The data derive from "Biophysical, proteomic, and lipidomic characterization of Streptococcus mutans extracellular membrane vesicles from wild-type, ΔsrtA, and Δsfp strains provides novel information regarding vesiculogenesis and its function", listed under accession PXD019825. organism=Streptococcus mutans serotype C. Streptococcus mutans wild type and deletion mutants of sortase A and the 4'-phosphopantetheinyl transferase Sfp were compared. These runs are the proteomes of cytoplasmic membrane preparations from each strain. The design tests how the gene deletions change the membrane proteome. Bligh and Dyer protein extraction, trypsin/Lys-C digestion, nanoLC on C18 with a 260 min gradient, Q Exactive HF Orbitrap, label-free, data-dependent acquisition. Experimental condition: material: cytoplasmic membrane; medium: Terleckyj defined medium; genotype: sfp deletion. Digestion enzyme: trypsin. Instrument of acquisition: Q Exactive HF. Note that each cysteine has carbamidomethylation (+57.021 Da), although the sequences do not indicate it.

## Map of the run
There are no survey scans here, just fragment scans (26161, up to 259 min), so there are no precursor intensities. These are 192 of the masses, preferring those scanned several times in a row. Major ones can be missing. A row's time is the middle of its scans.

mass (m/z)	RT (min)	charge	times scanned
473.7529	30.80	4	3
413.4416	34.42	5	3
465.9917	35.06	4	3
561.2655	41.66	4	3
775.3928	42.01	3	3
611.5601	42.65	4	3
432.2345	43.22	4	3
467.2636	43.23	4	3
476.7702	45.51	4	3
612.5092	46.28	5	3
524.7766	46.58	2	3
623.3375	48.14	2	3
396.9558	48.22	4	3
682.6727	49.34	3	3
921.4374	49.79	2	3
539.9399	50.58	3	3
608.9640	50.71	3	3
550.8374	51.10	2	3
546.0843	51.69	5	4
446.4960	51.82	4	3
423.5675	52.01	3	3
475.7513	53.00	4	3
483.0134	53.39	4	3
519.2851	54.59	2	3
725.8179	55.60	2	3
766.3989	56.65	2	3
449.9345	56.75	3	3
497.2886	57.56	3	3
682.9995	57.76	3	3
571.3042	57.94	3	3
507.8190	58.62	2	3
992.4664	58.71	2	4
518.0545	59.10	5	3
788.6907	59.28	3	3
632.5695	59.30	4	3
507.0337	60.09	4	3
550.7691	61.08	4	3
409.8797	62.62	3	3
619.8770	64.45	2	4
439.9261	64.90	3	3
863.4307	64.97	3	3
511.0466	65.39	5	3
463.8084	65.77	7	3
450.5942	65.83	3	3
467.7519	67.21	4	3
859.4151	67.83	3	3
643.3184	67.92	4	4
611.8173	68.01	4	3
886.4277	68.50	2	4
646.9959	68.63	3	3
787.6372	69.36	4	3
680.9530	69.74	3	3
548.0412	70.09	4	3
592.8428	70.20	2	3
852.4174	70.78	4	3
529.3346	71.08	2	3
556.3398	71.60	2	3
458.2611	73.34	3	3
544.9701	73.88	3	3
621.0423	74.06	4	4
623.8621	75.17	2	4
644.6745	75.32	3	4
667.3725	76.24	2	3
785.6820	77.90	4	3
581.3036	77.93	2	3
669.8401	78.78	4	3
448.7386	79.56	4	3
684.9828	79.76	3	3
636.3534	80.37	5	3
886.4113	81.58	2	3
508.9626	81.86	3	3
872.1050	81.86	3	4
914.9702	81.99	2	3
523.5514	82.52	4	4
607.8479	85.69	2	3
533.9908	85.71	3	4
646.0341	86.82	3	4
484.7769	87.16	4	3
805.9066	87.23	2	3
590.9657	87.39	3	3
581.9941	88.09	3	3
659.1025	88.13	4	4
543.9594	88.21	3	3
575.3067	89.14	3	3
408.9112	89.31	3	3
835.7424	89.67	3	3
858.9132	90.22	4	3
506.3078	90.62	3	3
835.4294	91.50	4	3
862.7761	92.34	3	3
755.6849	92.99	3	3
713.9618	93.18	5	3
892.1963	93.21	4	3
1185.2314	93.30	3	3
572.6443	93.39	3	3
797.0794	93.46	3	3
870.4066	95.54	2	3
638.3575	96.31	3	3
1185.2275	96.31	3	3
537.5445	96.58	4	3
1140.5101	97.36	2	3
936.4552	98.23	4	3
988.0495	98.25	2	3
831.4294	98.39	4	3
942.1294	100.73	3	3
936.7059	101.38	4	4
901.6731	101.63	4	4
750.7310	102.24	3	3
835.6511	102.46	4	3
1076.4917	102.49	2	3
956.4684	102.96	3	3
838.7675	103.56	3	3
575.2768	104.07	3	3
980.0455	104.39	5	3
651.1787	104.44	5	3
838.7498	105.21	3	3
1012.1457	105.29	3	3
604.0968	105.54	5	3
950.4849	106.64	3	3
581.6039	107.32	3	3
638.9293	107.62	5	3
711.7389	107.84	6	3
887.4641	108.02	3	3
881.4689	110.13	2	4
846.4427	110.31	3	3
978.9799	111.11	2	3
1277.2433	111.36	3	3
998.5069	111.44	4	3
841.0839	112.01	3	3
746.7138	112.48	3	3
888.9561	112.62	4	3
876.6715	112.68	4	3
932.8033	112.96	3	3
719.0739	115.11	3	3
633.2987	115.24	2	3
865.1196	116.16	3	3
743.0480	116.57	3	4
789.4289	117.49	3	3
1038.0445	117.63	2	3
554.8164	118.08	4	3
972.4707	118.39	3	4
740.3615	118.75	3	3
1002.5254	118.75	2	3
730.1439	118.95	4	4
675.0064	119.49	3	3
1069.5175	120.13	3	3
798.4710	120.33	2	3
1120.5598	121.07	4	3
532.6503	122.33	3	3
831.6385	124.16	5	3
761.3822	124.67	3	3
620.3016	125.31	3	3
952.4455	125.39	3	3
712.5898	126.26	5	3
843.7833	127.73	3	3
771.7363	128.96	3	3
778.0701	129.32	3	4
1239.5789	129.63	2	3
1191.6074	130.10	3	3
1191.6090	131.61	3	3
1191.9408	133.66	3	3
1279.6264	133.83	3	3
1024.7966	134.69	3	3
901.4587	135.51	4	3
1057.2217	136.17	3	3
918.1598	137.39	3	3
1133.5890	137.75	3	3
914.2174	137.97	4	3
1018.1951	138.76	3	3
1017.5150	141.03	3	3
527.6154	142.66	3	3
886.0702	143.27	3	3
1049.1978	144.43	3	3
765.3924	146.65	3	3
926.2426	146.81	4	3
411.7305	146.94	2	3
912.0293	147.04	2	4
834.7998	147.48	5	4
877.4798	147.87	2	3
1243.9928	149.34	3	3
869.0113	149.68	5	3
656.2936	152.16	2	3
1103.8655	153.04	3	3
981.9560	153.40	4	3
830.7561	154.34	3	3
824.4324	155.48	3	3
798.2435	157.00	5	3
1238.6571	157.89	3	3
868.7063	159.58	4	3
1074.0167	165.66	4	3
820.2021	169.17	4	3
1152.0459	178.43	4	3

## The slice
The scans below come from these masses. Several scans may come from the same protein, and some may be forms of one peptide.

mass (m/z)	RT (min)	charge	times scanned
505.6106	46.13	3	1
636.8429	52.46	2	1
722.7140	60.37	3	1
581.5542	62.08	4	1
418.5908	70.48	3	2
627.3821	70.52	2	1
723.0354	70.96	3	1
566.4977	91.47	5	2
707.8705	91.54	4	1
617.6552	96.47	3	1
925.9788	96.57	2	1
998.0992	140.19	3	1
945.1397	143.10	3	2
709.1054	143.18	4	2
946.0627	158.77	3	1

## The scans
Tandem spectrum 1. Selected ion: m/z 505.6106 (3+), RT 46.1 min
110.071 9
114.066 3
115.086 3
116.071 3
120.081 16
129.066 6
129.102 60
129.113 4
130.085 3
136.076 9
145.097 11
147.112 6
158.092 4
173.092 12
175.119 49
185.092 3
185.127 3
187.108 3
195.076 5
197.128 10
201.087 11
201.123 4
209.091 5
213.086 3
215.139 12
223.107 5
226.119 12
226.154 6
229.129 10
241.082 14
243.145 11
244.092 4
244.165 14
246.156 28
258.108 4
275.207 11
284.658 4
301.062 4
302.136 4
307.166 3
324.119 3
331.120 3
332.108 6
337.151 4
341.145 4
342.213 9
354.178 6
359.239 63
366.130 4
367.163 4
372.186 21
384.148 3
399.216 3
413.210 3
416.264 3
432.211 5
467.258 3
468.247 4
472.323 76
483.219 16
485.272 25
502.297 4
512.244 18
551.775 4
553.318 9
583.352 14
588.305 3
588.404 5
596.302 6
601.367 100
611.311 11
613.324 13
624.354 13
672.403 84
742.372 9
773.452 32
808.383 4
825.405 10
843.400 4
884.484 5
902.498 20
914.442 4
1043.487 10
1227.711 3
Call: NKEIQETAEILAR
Confidence: near certain, 99%
Competing matches: n/a
From: Clp-like ATP-dependent protease, ATP-binding subunit (clp, Q8DUH3)
Peak identities:
- 129.113: R immonium
- 145.097: internal-TA-CO
- 158.092: y1-NH3+
- 173.092: internal-TA
- 175.119: y1+
- 185.127: internal-LA
- 201.087: internal-AE
- 226.119: b2-NH3+
- 229.129: y2-NH3+
- 243.145: b2+
- 246.156: y2+
- 258.108: internal-QE
- 302.136: internal-ETA
- 307.166: b5++
- 342.213: y3-NH3+
- 354.178: b3-H2O+
- 359.239: y3+
- 372.186: b3+
- 413.210: b7-H2O++
- 467.258: b4-H2O+
- 468.247: b4-NH3+
- 472.323: y4+
- 485.272: b4+
- 583.352: y5-H2O+
- 596.302: b5-NH3+
- 601.367: y5+
- 613.324: b5+
- 672.403: y6+
- 742.372: b6+
- 773.452: y7+
- 825.405: b7-H2O+
- 884.484: y8-H2O+
- 902.498: y8+
- 1043.487: b9+

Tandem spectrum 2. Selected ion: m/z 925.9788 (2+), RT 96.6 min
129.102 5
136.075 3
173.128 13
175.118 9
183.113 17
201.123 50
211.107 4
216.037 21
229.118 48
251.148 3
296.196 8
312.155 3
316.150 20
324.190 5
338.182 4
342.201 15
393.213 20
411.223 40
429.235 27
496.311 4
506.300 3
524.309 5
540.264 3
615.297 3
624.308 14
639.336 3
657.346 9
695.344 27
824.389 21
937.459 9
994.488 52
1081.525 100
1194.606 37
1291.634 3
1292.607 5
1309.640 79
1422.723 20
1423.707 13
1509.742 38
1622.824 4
Call: EVISIDISGLEAGTQYR
Confidence: near certain, 99%
Competing matches: n/a
From: Clp-like ATP-dependent protease, ATP-binding subunit (clp, Q8DUH3)
Peak identities:
- 136.075: Y immonium
- 175.118: y1+
- 201.123: a2+
- 211.107: b2-H2O+
- 229.118: b2+
- 316.150: internal-SID
- 324.190: b3-H2O+
- 338.182: y2+
- 342.201: b3+
- 411.223: b4-H2O+
- 429.235: b4+
- 524.309: b5-H2O+
- 624.308: y5+
- 639.336: b6-H2O+
- 657.346: b6+
- 695.344: y6+
- 824.389: y7+
- 937.459: y8+
- 994.488: y9+
- 1081.525: y10+
- 1194.606: y11+
- 1291.634: y12-H2O+
- 1292.607: y12-NH3+
- 1309.640: y12+
- 1422.723: y13+
- 1509.742: y14+
- 1622.824: y15+

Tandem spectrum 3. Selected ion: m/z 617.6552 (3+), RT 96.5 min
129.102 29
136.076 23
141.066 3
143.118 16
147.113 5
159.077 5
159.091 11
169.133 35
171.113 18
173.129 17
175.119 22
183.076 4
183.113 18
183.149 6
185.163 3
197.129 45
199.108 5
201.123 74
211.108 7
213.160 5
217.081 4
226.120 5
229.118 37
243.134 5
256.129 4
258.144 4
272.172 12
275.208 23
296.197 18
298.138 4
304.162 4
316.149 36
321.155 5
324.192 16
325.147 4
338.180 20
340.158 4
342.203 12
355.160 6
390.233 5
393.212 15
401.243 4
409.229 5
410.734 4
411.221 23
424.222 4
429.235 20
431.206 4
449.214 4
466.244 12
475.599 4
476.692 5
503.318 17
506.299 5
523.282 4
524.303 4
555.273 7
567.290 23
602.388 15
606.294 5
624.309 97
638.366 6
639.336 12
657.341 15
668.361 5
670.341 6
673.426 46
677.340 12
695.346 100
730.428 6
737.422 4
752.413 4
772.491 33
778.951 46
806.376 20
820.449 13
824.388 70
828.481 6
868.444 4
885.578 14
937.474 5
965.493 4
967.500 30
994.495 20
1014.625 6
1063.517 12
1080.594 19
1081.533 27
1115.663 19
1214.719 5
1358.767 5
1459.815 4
The same neutral mass as scan 2, in a different charge state and at about the same time. Shared peaks include scan 2's y1+, y2+, y5+, y6+, y7+, y8+, y9+ and y10+.
Call: EVISIDISGLEAGTQYR
Confidence: near certain, 99%
Competing matches: n/a
From: Clp-like ATP-dependent protease, ATP-binding subunit (clp, Q8DUH3)
Peak identities:
- 136.076: Y immonium
- 141.066: internal-GT-H2O
- 143.118: internal-GL-CO
- 159.077: internal-GT
- 171.113: internal-GL
- 175.119: y1+
- 185.163: internal-VI-CO
- 201.123: a2+
- 211.108: b2-H2O+
- 213.160: internal-VI
- 229.118: b2+
- 243.134: internal-LE
- 258.144: internal-ISG
- 298.138: internal-SID-H2O
- 316.149: internal-SID
- 321.155: y2-NH3+
- 324.192: b3-H2O+
- 338.180: y2+
- 342.203: b3+
- 401.243: a4+
- 411.221: b4-H2O+
- 429.235: b4+
- 449.214: y3-NH3+
- 466.244: y3+
- 524.303: b5-H2O+
- 567.290: y4+
- 606.294: y5-H2O+
- 624.309: y5+
- 639.336: b6-H2O+
- 657.341: b6+
- 677.340: y6-H2O+
- 695.346: y6+
- 752.413: b7-H2O+
- 806.376: y7-H2O+
- 824.388: y7+
- 937.474: y8+
- 994.495: y9+
- 1063.517: y10-H2O+
- 1081.533: y10+
Probably mixed in: VPVPTGSVTELVAVLDKK (3+), giving y1+ 147.113, b2+ 197.129, y2+ 275.208, b3+ 296.197, y3+ 390.233, y4+ 503.318, y5+ 602.388, y6+ 673.426, b8+ 737.422, y7+ 772.491, y8+ 885.578, y9+ 1014.625, b11+ 1080.594, y10+ 1115.663

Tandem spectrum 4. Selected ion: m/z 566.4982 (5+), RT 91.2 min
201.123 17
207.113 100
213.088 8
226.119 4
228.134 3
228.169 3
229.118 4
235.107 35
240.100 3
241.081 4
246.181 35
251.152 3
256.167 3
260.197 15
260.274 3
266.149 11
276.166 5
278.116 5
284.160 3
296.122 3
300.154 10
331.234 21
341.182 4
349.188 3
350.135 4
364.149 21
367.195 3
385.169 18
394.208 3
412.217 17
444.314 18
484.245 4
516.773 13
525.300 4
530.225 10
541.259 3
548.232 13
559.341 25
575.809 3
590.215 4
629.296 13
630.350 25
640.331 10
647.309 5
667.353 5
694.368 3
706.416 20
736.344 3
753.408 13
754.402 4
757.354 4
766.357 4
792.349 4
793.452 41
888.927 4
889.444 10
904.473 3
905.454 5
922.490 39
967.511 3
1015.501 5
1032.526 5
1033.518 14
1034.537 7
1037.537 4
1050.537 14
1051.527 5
Call: SLPDKAIDLVDMTAAHLAAQHPATDVK
Confidence: very likely, 90%
Competing matches: n/a
From: Clp-like ATP-dependent protease, ATP-binding subunit (clp, Q8DUH3)
Peak identities:
- 201.123: b2+
- 228.169: y2-H2O+
- 246.181: y2+
- 412.217: b8-NH3++
- 575.809: y11++
- 630.350: y6+
- 888.927: y17++
- 967.511: b19++
- 1037.537: y10+

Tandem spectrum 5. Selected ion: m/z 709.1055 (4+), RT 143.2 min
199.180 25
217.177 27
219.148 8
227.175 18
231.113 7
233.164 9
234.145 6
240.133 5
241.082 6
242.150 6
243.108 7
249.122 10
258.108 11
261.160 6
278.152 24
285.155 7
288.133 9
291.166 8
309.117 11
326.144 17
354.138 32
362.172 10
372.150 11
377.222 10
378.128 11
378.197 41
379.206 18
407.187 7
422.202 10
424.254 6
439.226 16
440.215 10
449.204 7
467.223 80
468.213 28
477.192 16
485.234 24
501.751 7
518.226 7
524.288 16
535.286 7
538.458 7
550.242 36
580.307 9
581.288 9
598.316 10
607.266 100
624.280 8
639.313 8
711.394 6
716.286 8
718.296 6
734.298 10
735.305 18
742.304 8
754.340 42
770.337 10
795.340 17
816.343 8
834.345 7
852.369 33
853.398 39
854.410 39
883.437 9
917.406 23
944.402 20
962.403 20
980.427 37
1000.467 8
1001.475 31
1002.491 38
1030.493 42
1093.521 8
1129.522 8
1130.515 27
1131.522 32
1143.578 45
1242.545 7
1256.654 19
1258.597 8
Call: EAGNIILFFDEIHQILGAGSTGGDSGSK
Confidence: near certain, 99%
Competing matches: n/a
From: Clp-like ATP-dependent protease, ATP-binding subunit (clp, Q8DUH3)
Peak identities:
- 234.145: y2+
- 242.150: internal-LGA
- 243.108: internal-AGN
- 258.108: b3+
- 285.155: internal-GNI
- 291.166: y3+
- 354.138: b4-H2O+
- 372.150: b4+
- 378.197: y4+
- 379.206: internal-IHQ
- 467.223: b5-H2O+
- 468.213: b5-NH3+
- 485.234: b5+
- 550.242: y6+
- 580.307: b6-H2O+
- 581.288: b6-NH3+
- 598.316: b6+
- 607.266: y7+
- 711.394: b7+
- 795.340: y9+
- 834.345: y10-H2O+
- 852.369: y10+
- 962.403: y12-H2O+
- 980.427: y12+
- 1093.521: y13+
Probably mixed in: GTFTESEIQEFVDDFVMK (3+), giving y2+ 278.152, y3+ 377.222, y4+ 524.288, y5+ 639.313, y6+ 754.340, y9+ 1129.522

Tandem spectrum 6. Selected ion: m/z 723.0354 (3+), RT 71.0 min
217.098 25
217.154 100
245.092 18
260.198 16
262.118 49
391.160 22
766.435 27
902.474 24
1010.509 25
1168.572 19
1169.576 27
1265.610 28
Call: FNEVKVNAPSAEDTYEILK
Confidence: very likely, 90%
Competing matches: n/a
From: Clp-like ATP-dependent protease, ATP-binding subunit (clp, Q8DUH3)
Peak identities:
- 245.092: b2-NH3+
- 260.198: y2+
- 262.118: b2+
- 391.160: b3+
- 766.435: y6+
- 902.474: b8+
- 1010.509: y8+
- 1168.572: y10+
- 1169.576: y10+ 13C
- 1265.610: y11+

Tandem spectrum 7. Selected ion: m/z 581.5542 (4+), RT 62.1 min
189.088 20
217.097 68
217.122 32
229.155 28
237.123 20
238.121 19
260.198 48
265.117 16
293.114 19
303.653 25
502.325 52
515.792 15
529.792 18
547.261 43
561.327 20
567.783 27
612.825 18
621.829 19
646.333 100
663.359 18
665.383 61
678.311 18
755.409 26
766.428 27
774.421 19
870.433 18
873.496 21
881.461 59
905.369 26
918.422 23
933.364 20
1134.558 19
Relative to scan 6, this peptide measures about 156.10 Da heavier. Shared peaks include that scan's y2+ and y6+. Moved by the same mass: that scan's b3+ to 547.261 (b4+ here).
Call: RFNEVKVNAPSAEDTYEILK
Confidence: near certain, 99%
Competing matches: n/a
From: Clp-like ATP-dependent protease, ATP-binding subunit (clp, Q8DUH3)
Peak identities:
- 237.123: internal-TY-CO
- 260.198: y2+
- 265.117: internal-TY
- 293.114: internal-YE
- 502.325: y4+
- 529.792: b9++
- 547.261: b4+
- 612.825: b11-H2O++
- 621.829: b11++
- 646.333: b5+
- 665.383: y5+
- 766.428: y6+
- 774.421: b6+
- 873.496: b7+
- 881.461: y7+

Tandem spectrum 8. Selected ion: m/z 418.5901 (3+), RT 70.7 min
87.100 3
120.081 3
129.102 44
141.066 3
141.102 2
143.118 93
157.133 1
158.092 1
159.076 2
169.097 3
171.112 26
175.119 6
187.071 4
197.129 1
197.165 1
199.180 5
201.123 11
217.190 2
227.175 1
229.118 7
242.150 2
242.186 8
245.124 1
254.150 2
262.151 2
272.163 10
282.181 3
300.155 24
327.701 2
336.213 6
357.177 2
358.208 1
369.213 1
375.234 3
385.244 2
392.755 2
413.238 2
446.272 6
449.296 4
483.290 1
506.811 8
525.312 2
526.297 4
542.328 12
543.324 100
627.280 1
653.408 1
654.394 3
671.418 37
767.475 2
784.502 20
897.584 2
Call: GLADIIKPALSR
Confidence: near certain, 99%
Competing matches: n/a
From: Clp-like ATP-dependent protease, ATP-binding subunit (clp, Q8DUH3)
Peak identities:
- 141.102: internal-PA-CO
- 143.118: a2+
- 158.092: y1-NH3+
- 159.076: internal-AD-CO
- 169.097: internal-PA
- 171.112: b2+
- 175.119: y1+
- 187.071: internal-AD
- 199.180: internal-II-CO
- 201.123: internal-LS
- 227.175: internal-II
- 229.118: internal-DI
- 242.150: b3+
- 242.186: internal-IK
- 245.124: y2-NH3+
- 262.151: y2+
- 272.163: y5++
- 282.181: internal-PAL
- 300.155: internal-LAD
- 327.701: y6-NH3++
- 336.213: y6++
- 357.177: b4+
- 358.208: y3-NH3+
- 369.213: internal-PALS
- 375.234: y3+
- 392.755: y7++
- 413.238: internal-LADI
- 446.272: y4+
- 449.296: y8++
- 506.811: y9++
- 525.312: y5-H2O+
- 526.297: y5-NH3+
- 542.328: y10++
- 543.324: y5+
- 653.408: y6-H2O+
- 654.394: y6-NH3+
- 671.418: y6+
- 767.475: y7-NH3+
- 784.502: y7+
- 897.584: y8+

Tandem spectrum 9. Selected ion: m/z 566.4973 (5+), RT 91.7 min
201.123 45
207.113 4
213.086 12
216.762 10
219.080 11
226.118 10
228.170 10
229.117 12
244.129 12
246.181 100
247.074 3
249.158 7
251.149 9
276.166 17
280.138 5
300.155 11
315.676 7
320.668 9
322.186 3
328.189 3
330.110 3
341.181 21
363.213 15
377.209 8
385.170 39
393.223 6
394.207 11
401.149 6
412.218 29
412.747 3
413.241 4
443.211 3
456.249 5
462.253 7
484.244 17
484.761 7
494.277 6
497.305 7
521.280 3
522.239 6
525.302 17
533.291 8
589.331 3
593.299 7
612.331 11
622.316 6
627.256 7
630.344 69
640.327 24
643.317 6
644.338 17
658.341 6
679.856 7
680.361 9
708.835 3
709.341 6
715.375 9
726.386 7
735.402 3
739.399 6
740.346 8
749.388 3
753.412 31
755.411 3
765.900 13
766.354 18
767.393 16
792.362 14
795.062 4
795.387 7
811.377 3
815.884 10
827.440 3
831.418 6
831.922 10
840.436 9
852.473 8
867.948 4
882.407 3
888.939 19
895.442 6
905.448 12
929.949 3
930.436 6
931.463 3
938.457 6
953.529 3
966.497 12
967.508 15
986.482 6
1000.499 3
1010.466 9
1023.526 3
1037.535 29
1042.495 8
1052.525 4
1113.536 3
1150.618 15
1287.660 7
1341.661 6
The same precursor as scan 4. Shared peaks include that scan's b2+, b19++, y2+, y6+, y10+ and y17++.
Call: SLPDKAIDLVDMTAAHLAAQHPATDVK
Confidence: near certain, 99%
Competing matches: n/a
From: Clp-like ATP-dependent protease, ATP-binding subunit (clp, Q8DUH3)
Peak identities:
- 201.123: b2+
- 213.086: internal-PD
- 219.080: internal-DM-CO
- 228.170: y2-H2O+
- 229.117: internal-ID
- 244.129: internal-DK
- 246.181: y2+
- 247.074: internal-DM
- 251.149: internal-HL
- 280.138: internal-AAH
- 300.155: internal-AID
- 315.676: y6++
- 322.186: internal-AHL
- 341.181: internal-PDK
- 363.213: b7++
- 385.170: internal-PATD
- 393.223: internal-AAHL
- 412.218: b8-NH3++
- 413.241: internal-AIDL
- 443.211: internal-DLVD
- 462.253: y4+
- 525.302: internal-PDKAI
- 533.291: y5+
- 612.331: b6+
- 630.344: y6+
- 640.327: internal-PDKAID
- 644.338: y12++
- 679.856: y13++
- 680.361: y13++ 13C
- 715.375: y14++
- 749.388: y7-H2O+
- 765.900: y15++
- 767.393: y7+
- 831.418: y16++
- 831.922: y16++ 13C
- 840.436: b8+
- 888.939: y17++
- 929.949: y18-NH3++
- 938.457: y18++
- 953.529: b9+
- 966.497: y9+
- 967.508: b19++
- 1037.535: y10+
- 1052.525: y20++
- 1150.618: y11+
- 1287.660: y12+
- 1341.661: b26++

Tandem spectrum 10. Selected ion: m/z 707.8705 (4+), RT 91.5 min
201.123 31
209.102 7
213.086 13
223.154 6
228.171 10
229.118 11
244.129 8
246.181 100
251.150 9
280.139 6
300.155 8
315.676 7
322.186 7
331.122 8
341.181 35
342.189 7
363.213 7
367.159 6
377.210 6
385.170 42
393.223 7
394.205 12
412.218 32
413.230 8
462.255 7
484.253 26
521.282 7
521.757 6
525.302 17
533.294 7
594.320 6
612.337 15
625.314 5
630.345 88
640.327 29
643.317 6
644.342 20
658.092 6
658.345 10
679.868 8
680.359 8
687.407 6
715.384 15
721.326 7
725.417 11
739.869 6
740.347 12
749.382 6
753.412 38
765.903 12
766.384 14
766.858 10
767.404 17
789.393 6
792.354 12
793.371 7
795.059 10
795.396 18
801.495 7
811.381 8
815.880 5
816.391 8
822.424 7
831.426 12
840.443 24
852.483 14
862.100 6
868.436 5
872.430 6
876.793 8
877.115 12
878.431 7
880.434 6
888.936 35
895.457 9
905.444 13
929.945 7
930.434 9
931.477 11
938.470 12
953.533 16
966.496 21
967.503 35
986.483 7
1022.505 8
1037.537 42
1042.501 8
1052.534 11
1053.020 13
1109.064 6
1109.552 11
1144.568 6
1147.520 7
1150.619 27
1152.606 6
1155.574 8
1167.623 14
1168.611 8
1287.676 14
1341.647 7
The same neutral mass as scan 4, in a different charge state and at about the same time. The peaks in common include scan 4's b2+, b19++, y2+, y6+, y10+ and y17++.
Call: SLPDKAIDLVDMTAAHLAAQHPATDVK
Confidence: near certain, 99%
Competing matches: n/a
From: Clp-like ATP-dependent protease, ATP-binding subunit (clp, Q8DUH3)
Peak identities:
- 201.123: b2+
- 209.102: internal-AH
- 213.086: internal-PD
- 223.154: internal-HL-CO
- 228.171: y2-H2O+
- 229.118: internal-ID
- 244.129: internal-DK
- 246.181: y2+
- 251.150: internal-HL
- 280.139: internal-AAH
- 300.155: internal-AID
- 315.676: y6++
- 322.186: internal-AHL
- 341.181: internal-PDK
- 363.213: b7++
- 385.170: internal-PATD
- 393.223: internal-AAHL
- 412.218: internal-PDKA
- 462.255: y4+
- 525.302: internal-PDKAI
- 533.294: y5+
- 594.320: b6-H2O+
- 612.337: b6+
- 630.345: y6+
- 640.327: internal-PDKAID
- 644.342: y12++
- 679.868: y13++
- 715.384: y14++
- 725.417: b7+
- 765.903: y15++
- 767.404: y7+
- 831.426: y16++
- 840.443: b8+
- 878.431: y8-NH3+
- 888.936: y17++
- 895.457: y8+
- 938.470: y18++
- 953.533: b9+
- 966.496: y9+
- 967.503: b19++
- 1037.537: y10+
- 1052.534: y20++
- 1109.064: y21++
- 1150.619: y11+
- 1167.623: b11+
- 1287.676: y12+

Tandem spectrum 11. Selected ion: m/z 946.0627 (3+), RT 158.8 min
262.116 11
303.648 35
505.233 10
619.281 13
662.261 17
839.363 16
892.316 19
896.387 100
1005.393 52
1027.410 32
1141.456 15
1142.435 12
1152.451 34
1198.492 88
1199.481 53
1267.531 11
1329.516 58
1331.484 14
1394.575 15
Call: DPFGNMDDIFNQLMGNMGGYNSENR
Confidence: near certain, 99%
Competing matches: n/a
From: Clp-like ATP-dependent protease, ATP-binding subunit (clp, Q8DUH3)
Peak identities:
- 262.116: internal-FN
- 505.233: y4+
- 619.281: y5+
- 662.261: b6+
- 839.363: y7+
- 892.316: b8+
- 896.387: y8+
- 1005.393: b9+
- 1027.410: y9+
- 1141.456: y10+
- 1152.451: b10+
- 1198.492: y11+
- 1329.516: y12+
- 1394.575: b12+

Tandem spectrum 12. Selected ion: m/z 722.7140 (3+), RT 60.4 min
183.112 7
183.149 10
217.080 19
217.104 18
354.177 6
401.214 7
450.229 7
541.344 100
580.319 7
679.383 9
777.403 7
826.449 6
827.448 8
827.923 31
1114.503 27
Call: LGNNLTEEARQGNLDPVIGR
Confidence: toss-up, 60%
Competing matches: n/a
From: Clp-like ATP-dependent protease, ATP-binding subunit (clp, Q8DUH3), if the peptide is right
Peak identities:
- 541.344: y5+
- 777.403: y14++
- 827.923: y15++

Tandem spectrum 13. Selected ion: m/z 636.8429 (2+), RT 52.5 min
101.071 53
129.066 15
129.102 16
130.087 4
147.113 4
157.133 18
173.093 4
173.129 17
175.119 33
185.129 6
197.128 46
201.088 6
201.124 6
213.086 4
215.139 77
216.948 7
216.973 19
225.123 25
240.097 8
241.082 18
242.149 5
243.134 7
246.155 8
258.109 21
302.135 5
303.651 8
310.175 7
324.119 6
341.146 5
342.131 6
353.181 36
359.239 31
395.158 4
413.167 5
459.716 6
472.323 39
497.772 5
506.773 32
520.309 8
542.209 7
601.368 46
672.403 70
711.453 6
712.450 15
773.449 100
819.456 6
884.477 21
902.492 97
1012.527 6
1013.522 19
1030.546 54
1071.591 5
Relative to scan 1, this peptide measures about 242.14 Da lighter. Recurring here: scan 1's y1+, y2+, y3+, y4+, y5+, y6+, y7+ and y8+. Shifted by that mass: scan 1's b4+ to 243.134 (b2+ here).
Call: EIQETAEILAR
Confidence: near certain, 99%
Competing matches: n/a
From: Clp-like ATP-dependent protease, ATP-binding subunit (clp, Q8DUH3)
Peak identities:
- 101.071: Q immonium
- 157.133: internal-LA-CO
- 173.093: internal-TA
- 175.119: y1+
- 185.129: internal-LA
- 201.088: internal-AE
- 215.139: a2+
- 225.123: b2-H2O+
- 240.097: internal-QE-H2O
- 242.149: internal-IQ
- 243.134: b2+
- 246.155: y2+
- 258.109: internal-QE
- 302.135: internal-ETA
- 353.181: b3-H2O+
- 359.239: y3+
- 472.323: y4+
- 506.773: y9-H2O++
- 601.368: y5+
- 672.403: y6+
- 773.449: y7+
- 884.477: y8-H2O+
- 902.492: y8+
- 1013.522: y9-NH3+
- 1030.546: y9+

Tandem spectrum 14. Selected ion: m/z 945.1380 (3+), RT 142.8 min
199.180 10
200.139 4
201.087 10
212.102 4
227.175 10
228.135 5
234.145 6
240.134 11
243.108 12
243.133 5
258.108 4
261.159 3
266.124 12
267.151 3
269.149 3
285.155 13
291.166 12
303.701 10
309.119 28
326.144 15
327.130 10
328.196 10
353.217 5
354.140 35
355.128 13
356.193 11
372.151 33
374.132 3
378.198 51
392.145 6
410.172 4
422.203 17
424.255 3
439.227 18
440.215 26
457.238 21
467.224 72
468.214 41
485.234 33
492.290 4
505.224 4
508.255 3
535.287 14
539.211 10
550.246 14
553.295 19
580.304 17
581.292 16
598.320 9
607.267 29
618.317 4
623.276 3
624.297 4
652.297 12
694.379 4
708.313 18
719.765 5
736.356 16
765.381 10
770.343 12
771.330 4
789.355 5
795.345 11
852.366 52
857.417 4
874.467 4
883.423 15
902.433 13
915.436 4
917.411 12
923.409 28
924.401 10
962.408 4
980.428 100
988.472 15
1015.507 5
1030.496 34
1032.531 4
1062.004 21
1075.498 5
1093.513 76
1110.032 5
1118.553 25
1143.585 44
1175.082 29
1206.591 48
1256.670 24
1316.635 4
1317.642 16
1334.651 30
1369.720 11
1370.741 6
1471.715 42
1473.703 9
Same neutral mass as scan 5, at another charge and at about the same time. The peaks in common include that scan's y3+, y4+, y6+, y7+, y9+, y10+, y12+ and y13+.
Call: EAGNIILFFDEIHQILGAGSTGGDSGSK
Confidence: near certain, 99%
Competing matches: n/a
From: Clp-like ATP-dependent protease, ATP-binding subunit (clp, Q8DUH3)
Peak identities:
- 199.180: internal-II-CO
- 200.139: internal-NI-CO
- 201.087: b2+
- 227.175: internal-II
- 228.135: internal-NI
- 234.145: y2+
- 243.108: internal-AGN
- 243.133: internal-EI
- 258.108: b3+
- 261.159: internal-LF
- 266.124: internal-HQ
- 285.155: internal-GNI
- 291.166: y3+
- 354.140: b4-H2O+
- 355.128: b4-NH3+
- 356.193: internal-AGNI
- 372.151: b4+
- 374.132: internal-FDE-H2O
- 378.198: y4+
- 392.145: internal-FDE
- 410.172: internal-FFD
- 457.238: a5+
- 467.224: b5-H2O+
- 468.214: b5-NH3+
- 485.234: b5+
- 492.290: internal-IHQI
- 539.211: internal-FFDE
- 550.246: y6+
- 580.304: b6-H2O+
- 581.292: b6-NH3+
- 598.320: b6+
- 607.267: y7+
- 694.379: b7-NH3+
- 708.313: y8+
- 736.356: y16++
- 795.345: y9+
- 852.366: y10+
- 857.417: y18++
- 923.409: y11+
- 962.408: y12-H2O+
- 980.428: y12+
- 988.472: y20++
- 1062.004: y21++
- 1075.498: y13-H2O+
- 1093.513: y13+
- 1110.032: y22-NH3++
- 1118.553: y22++
- 1175.082: y23++
- 1206.591: y14+
- 1316.635: y15-H2O+
- 1334.651: y15+
- 1471.715: y16+

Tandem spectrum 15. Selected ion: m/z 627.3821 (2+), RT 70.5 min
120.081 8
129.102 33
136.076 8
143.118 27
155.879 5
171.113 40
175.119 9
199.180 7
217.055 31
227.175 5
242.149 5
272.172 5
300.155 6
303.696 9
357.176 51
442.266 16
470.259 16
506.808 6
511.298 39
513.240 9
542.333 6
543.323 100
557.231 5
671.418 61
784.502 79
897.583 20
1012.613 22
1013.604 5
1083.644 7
Same neutral mass as scan 8, in a different charge state and at about the same time. Shared peaks include that scan's b4+, y1+, y5+, y6+, y7+, y8+, y9++ and y10++.
Call: GLADIIKPALSR
Confidence: near certain, 99%
Competing matches: n/a
From: Clp-like ATP-dependent protease, ATP-binding subunit (clp, Q8DUH3)
Peak identities:
- 143.118: a2+
- 171.113: b2+
- 175.119: y1+
- 199.180: internal-II-CO
- 227.175: internal-II
- 242.149: b3+
- 300.155: internal-LAD
- 357.176: b4+
- 442.266: a5+
- 470.259: b5+
- 506.808: y9++
- 542.333: y10++
- 543.323: y5+
- 671.418: y6+
- 784.502: y7+
- 897.583: y8+
- 1012.613: y9+
- 1083.644: y10+

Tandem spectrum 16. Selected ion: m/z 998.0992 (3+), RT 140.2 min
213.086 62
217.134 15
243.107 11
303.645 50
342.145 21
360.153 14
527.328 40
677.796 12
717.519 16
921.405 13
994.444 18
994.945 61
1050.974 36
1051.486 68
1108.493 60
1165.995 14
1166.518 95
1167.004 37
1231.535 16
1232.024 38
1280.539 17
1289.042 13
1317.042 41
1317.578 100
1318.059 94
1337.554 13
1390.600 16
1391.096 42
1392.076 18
Call: DPFGNMDDIFNQLMGNMGGYNSENRR
Confidence: very likely, 90%
Competing matches: n/a
From: Clp-like ATP-dependent protease, ATP-binding subunit (clp, Q8DUH3)
Peak identities:
- 213.086: b2+
- 342.145: b3-H2O+
- 360.153: b3+
- 677.796: y12++
- 921.405: y7-NH3+
- 994.444: y17++
- 1050.974: y18++
- 1108.493: y19++
- 1165.995: y20++
- 1231.535: y21++
- 1280.539: y11-NH3+
- 1337.554: y12-NH3+
- 1390.600: y24++
- 1391.096: y24++ 13C

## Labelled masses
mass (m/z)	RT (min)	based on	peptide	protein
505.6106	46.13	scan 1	NKEIQETAEILAR	clp
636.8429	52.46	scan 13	EIQETAEILAR	clp
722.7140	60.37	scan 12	LGNNLTEEARQGNLDPVIGR (uncertain)	clp, if the peptide is right
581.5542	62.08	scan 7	RFNEVKVNAPSAEDTYEILK	clp
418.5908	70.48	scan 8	GLADIIKPALSR	clp
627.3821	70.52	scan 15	GLADIIKPALSR	clp
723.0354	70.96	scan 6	FNEVKVNAPSAEDTYEILK	clp
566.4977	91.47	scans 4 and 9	SLPDKAIDLVDMTAAHLAAQHPATDVK	clp
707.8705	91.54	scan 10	SLPDKAIDLVDMTAAHLAAQHPATDVK	clp
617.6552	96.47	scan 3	EVISIDISGLEAGTQYR	clp
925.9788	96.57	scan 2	EVISIDISGLEAGTQYR	clp
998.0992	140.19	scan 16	DPFGNMDDIFNQLMGNMGGYNSENRR	clp
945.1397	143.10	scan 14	EAGNIILFFDEIHQILGAGSTGGDSGSK	clp
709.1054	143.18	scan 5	EAGNIILFFDEIHQILGAGSTGGDSGSK	clp
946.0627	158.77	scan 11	DPFGNMDDIFNQLMGNMGGYNSENR	clp

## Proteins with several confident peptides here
- Scans 1, 2, 3, 4, 5, 6, 7, 8, 9, 10, 11, 13, 14, 15 and 16: 10 peptides of Clp-like ATP-dependent protease, ATP-binding subunit (clp, Q8DUH3). These scans cover residues 8-33, 100-112, 152-168, 184-223, 250-269 and 303-329 of its 701 residues. Scan 12 may belong here too.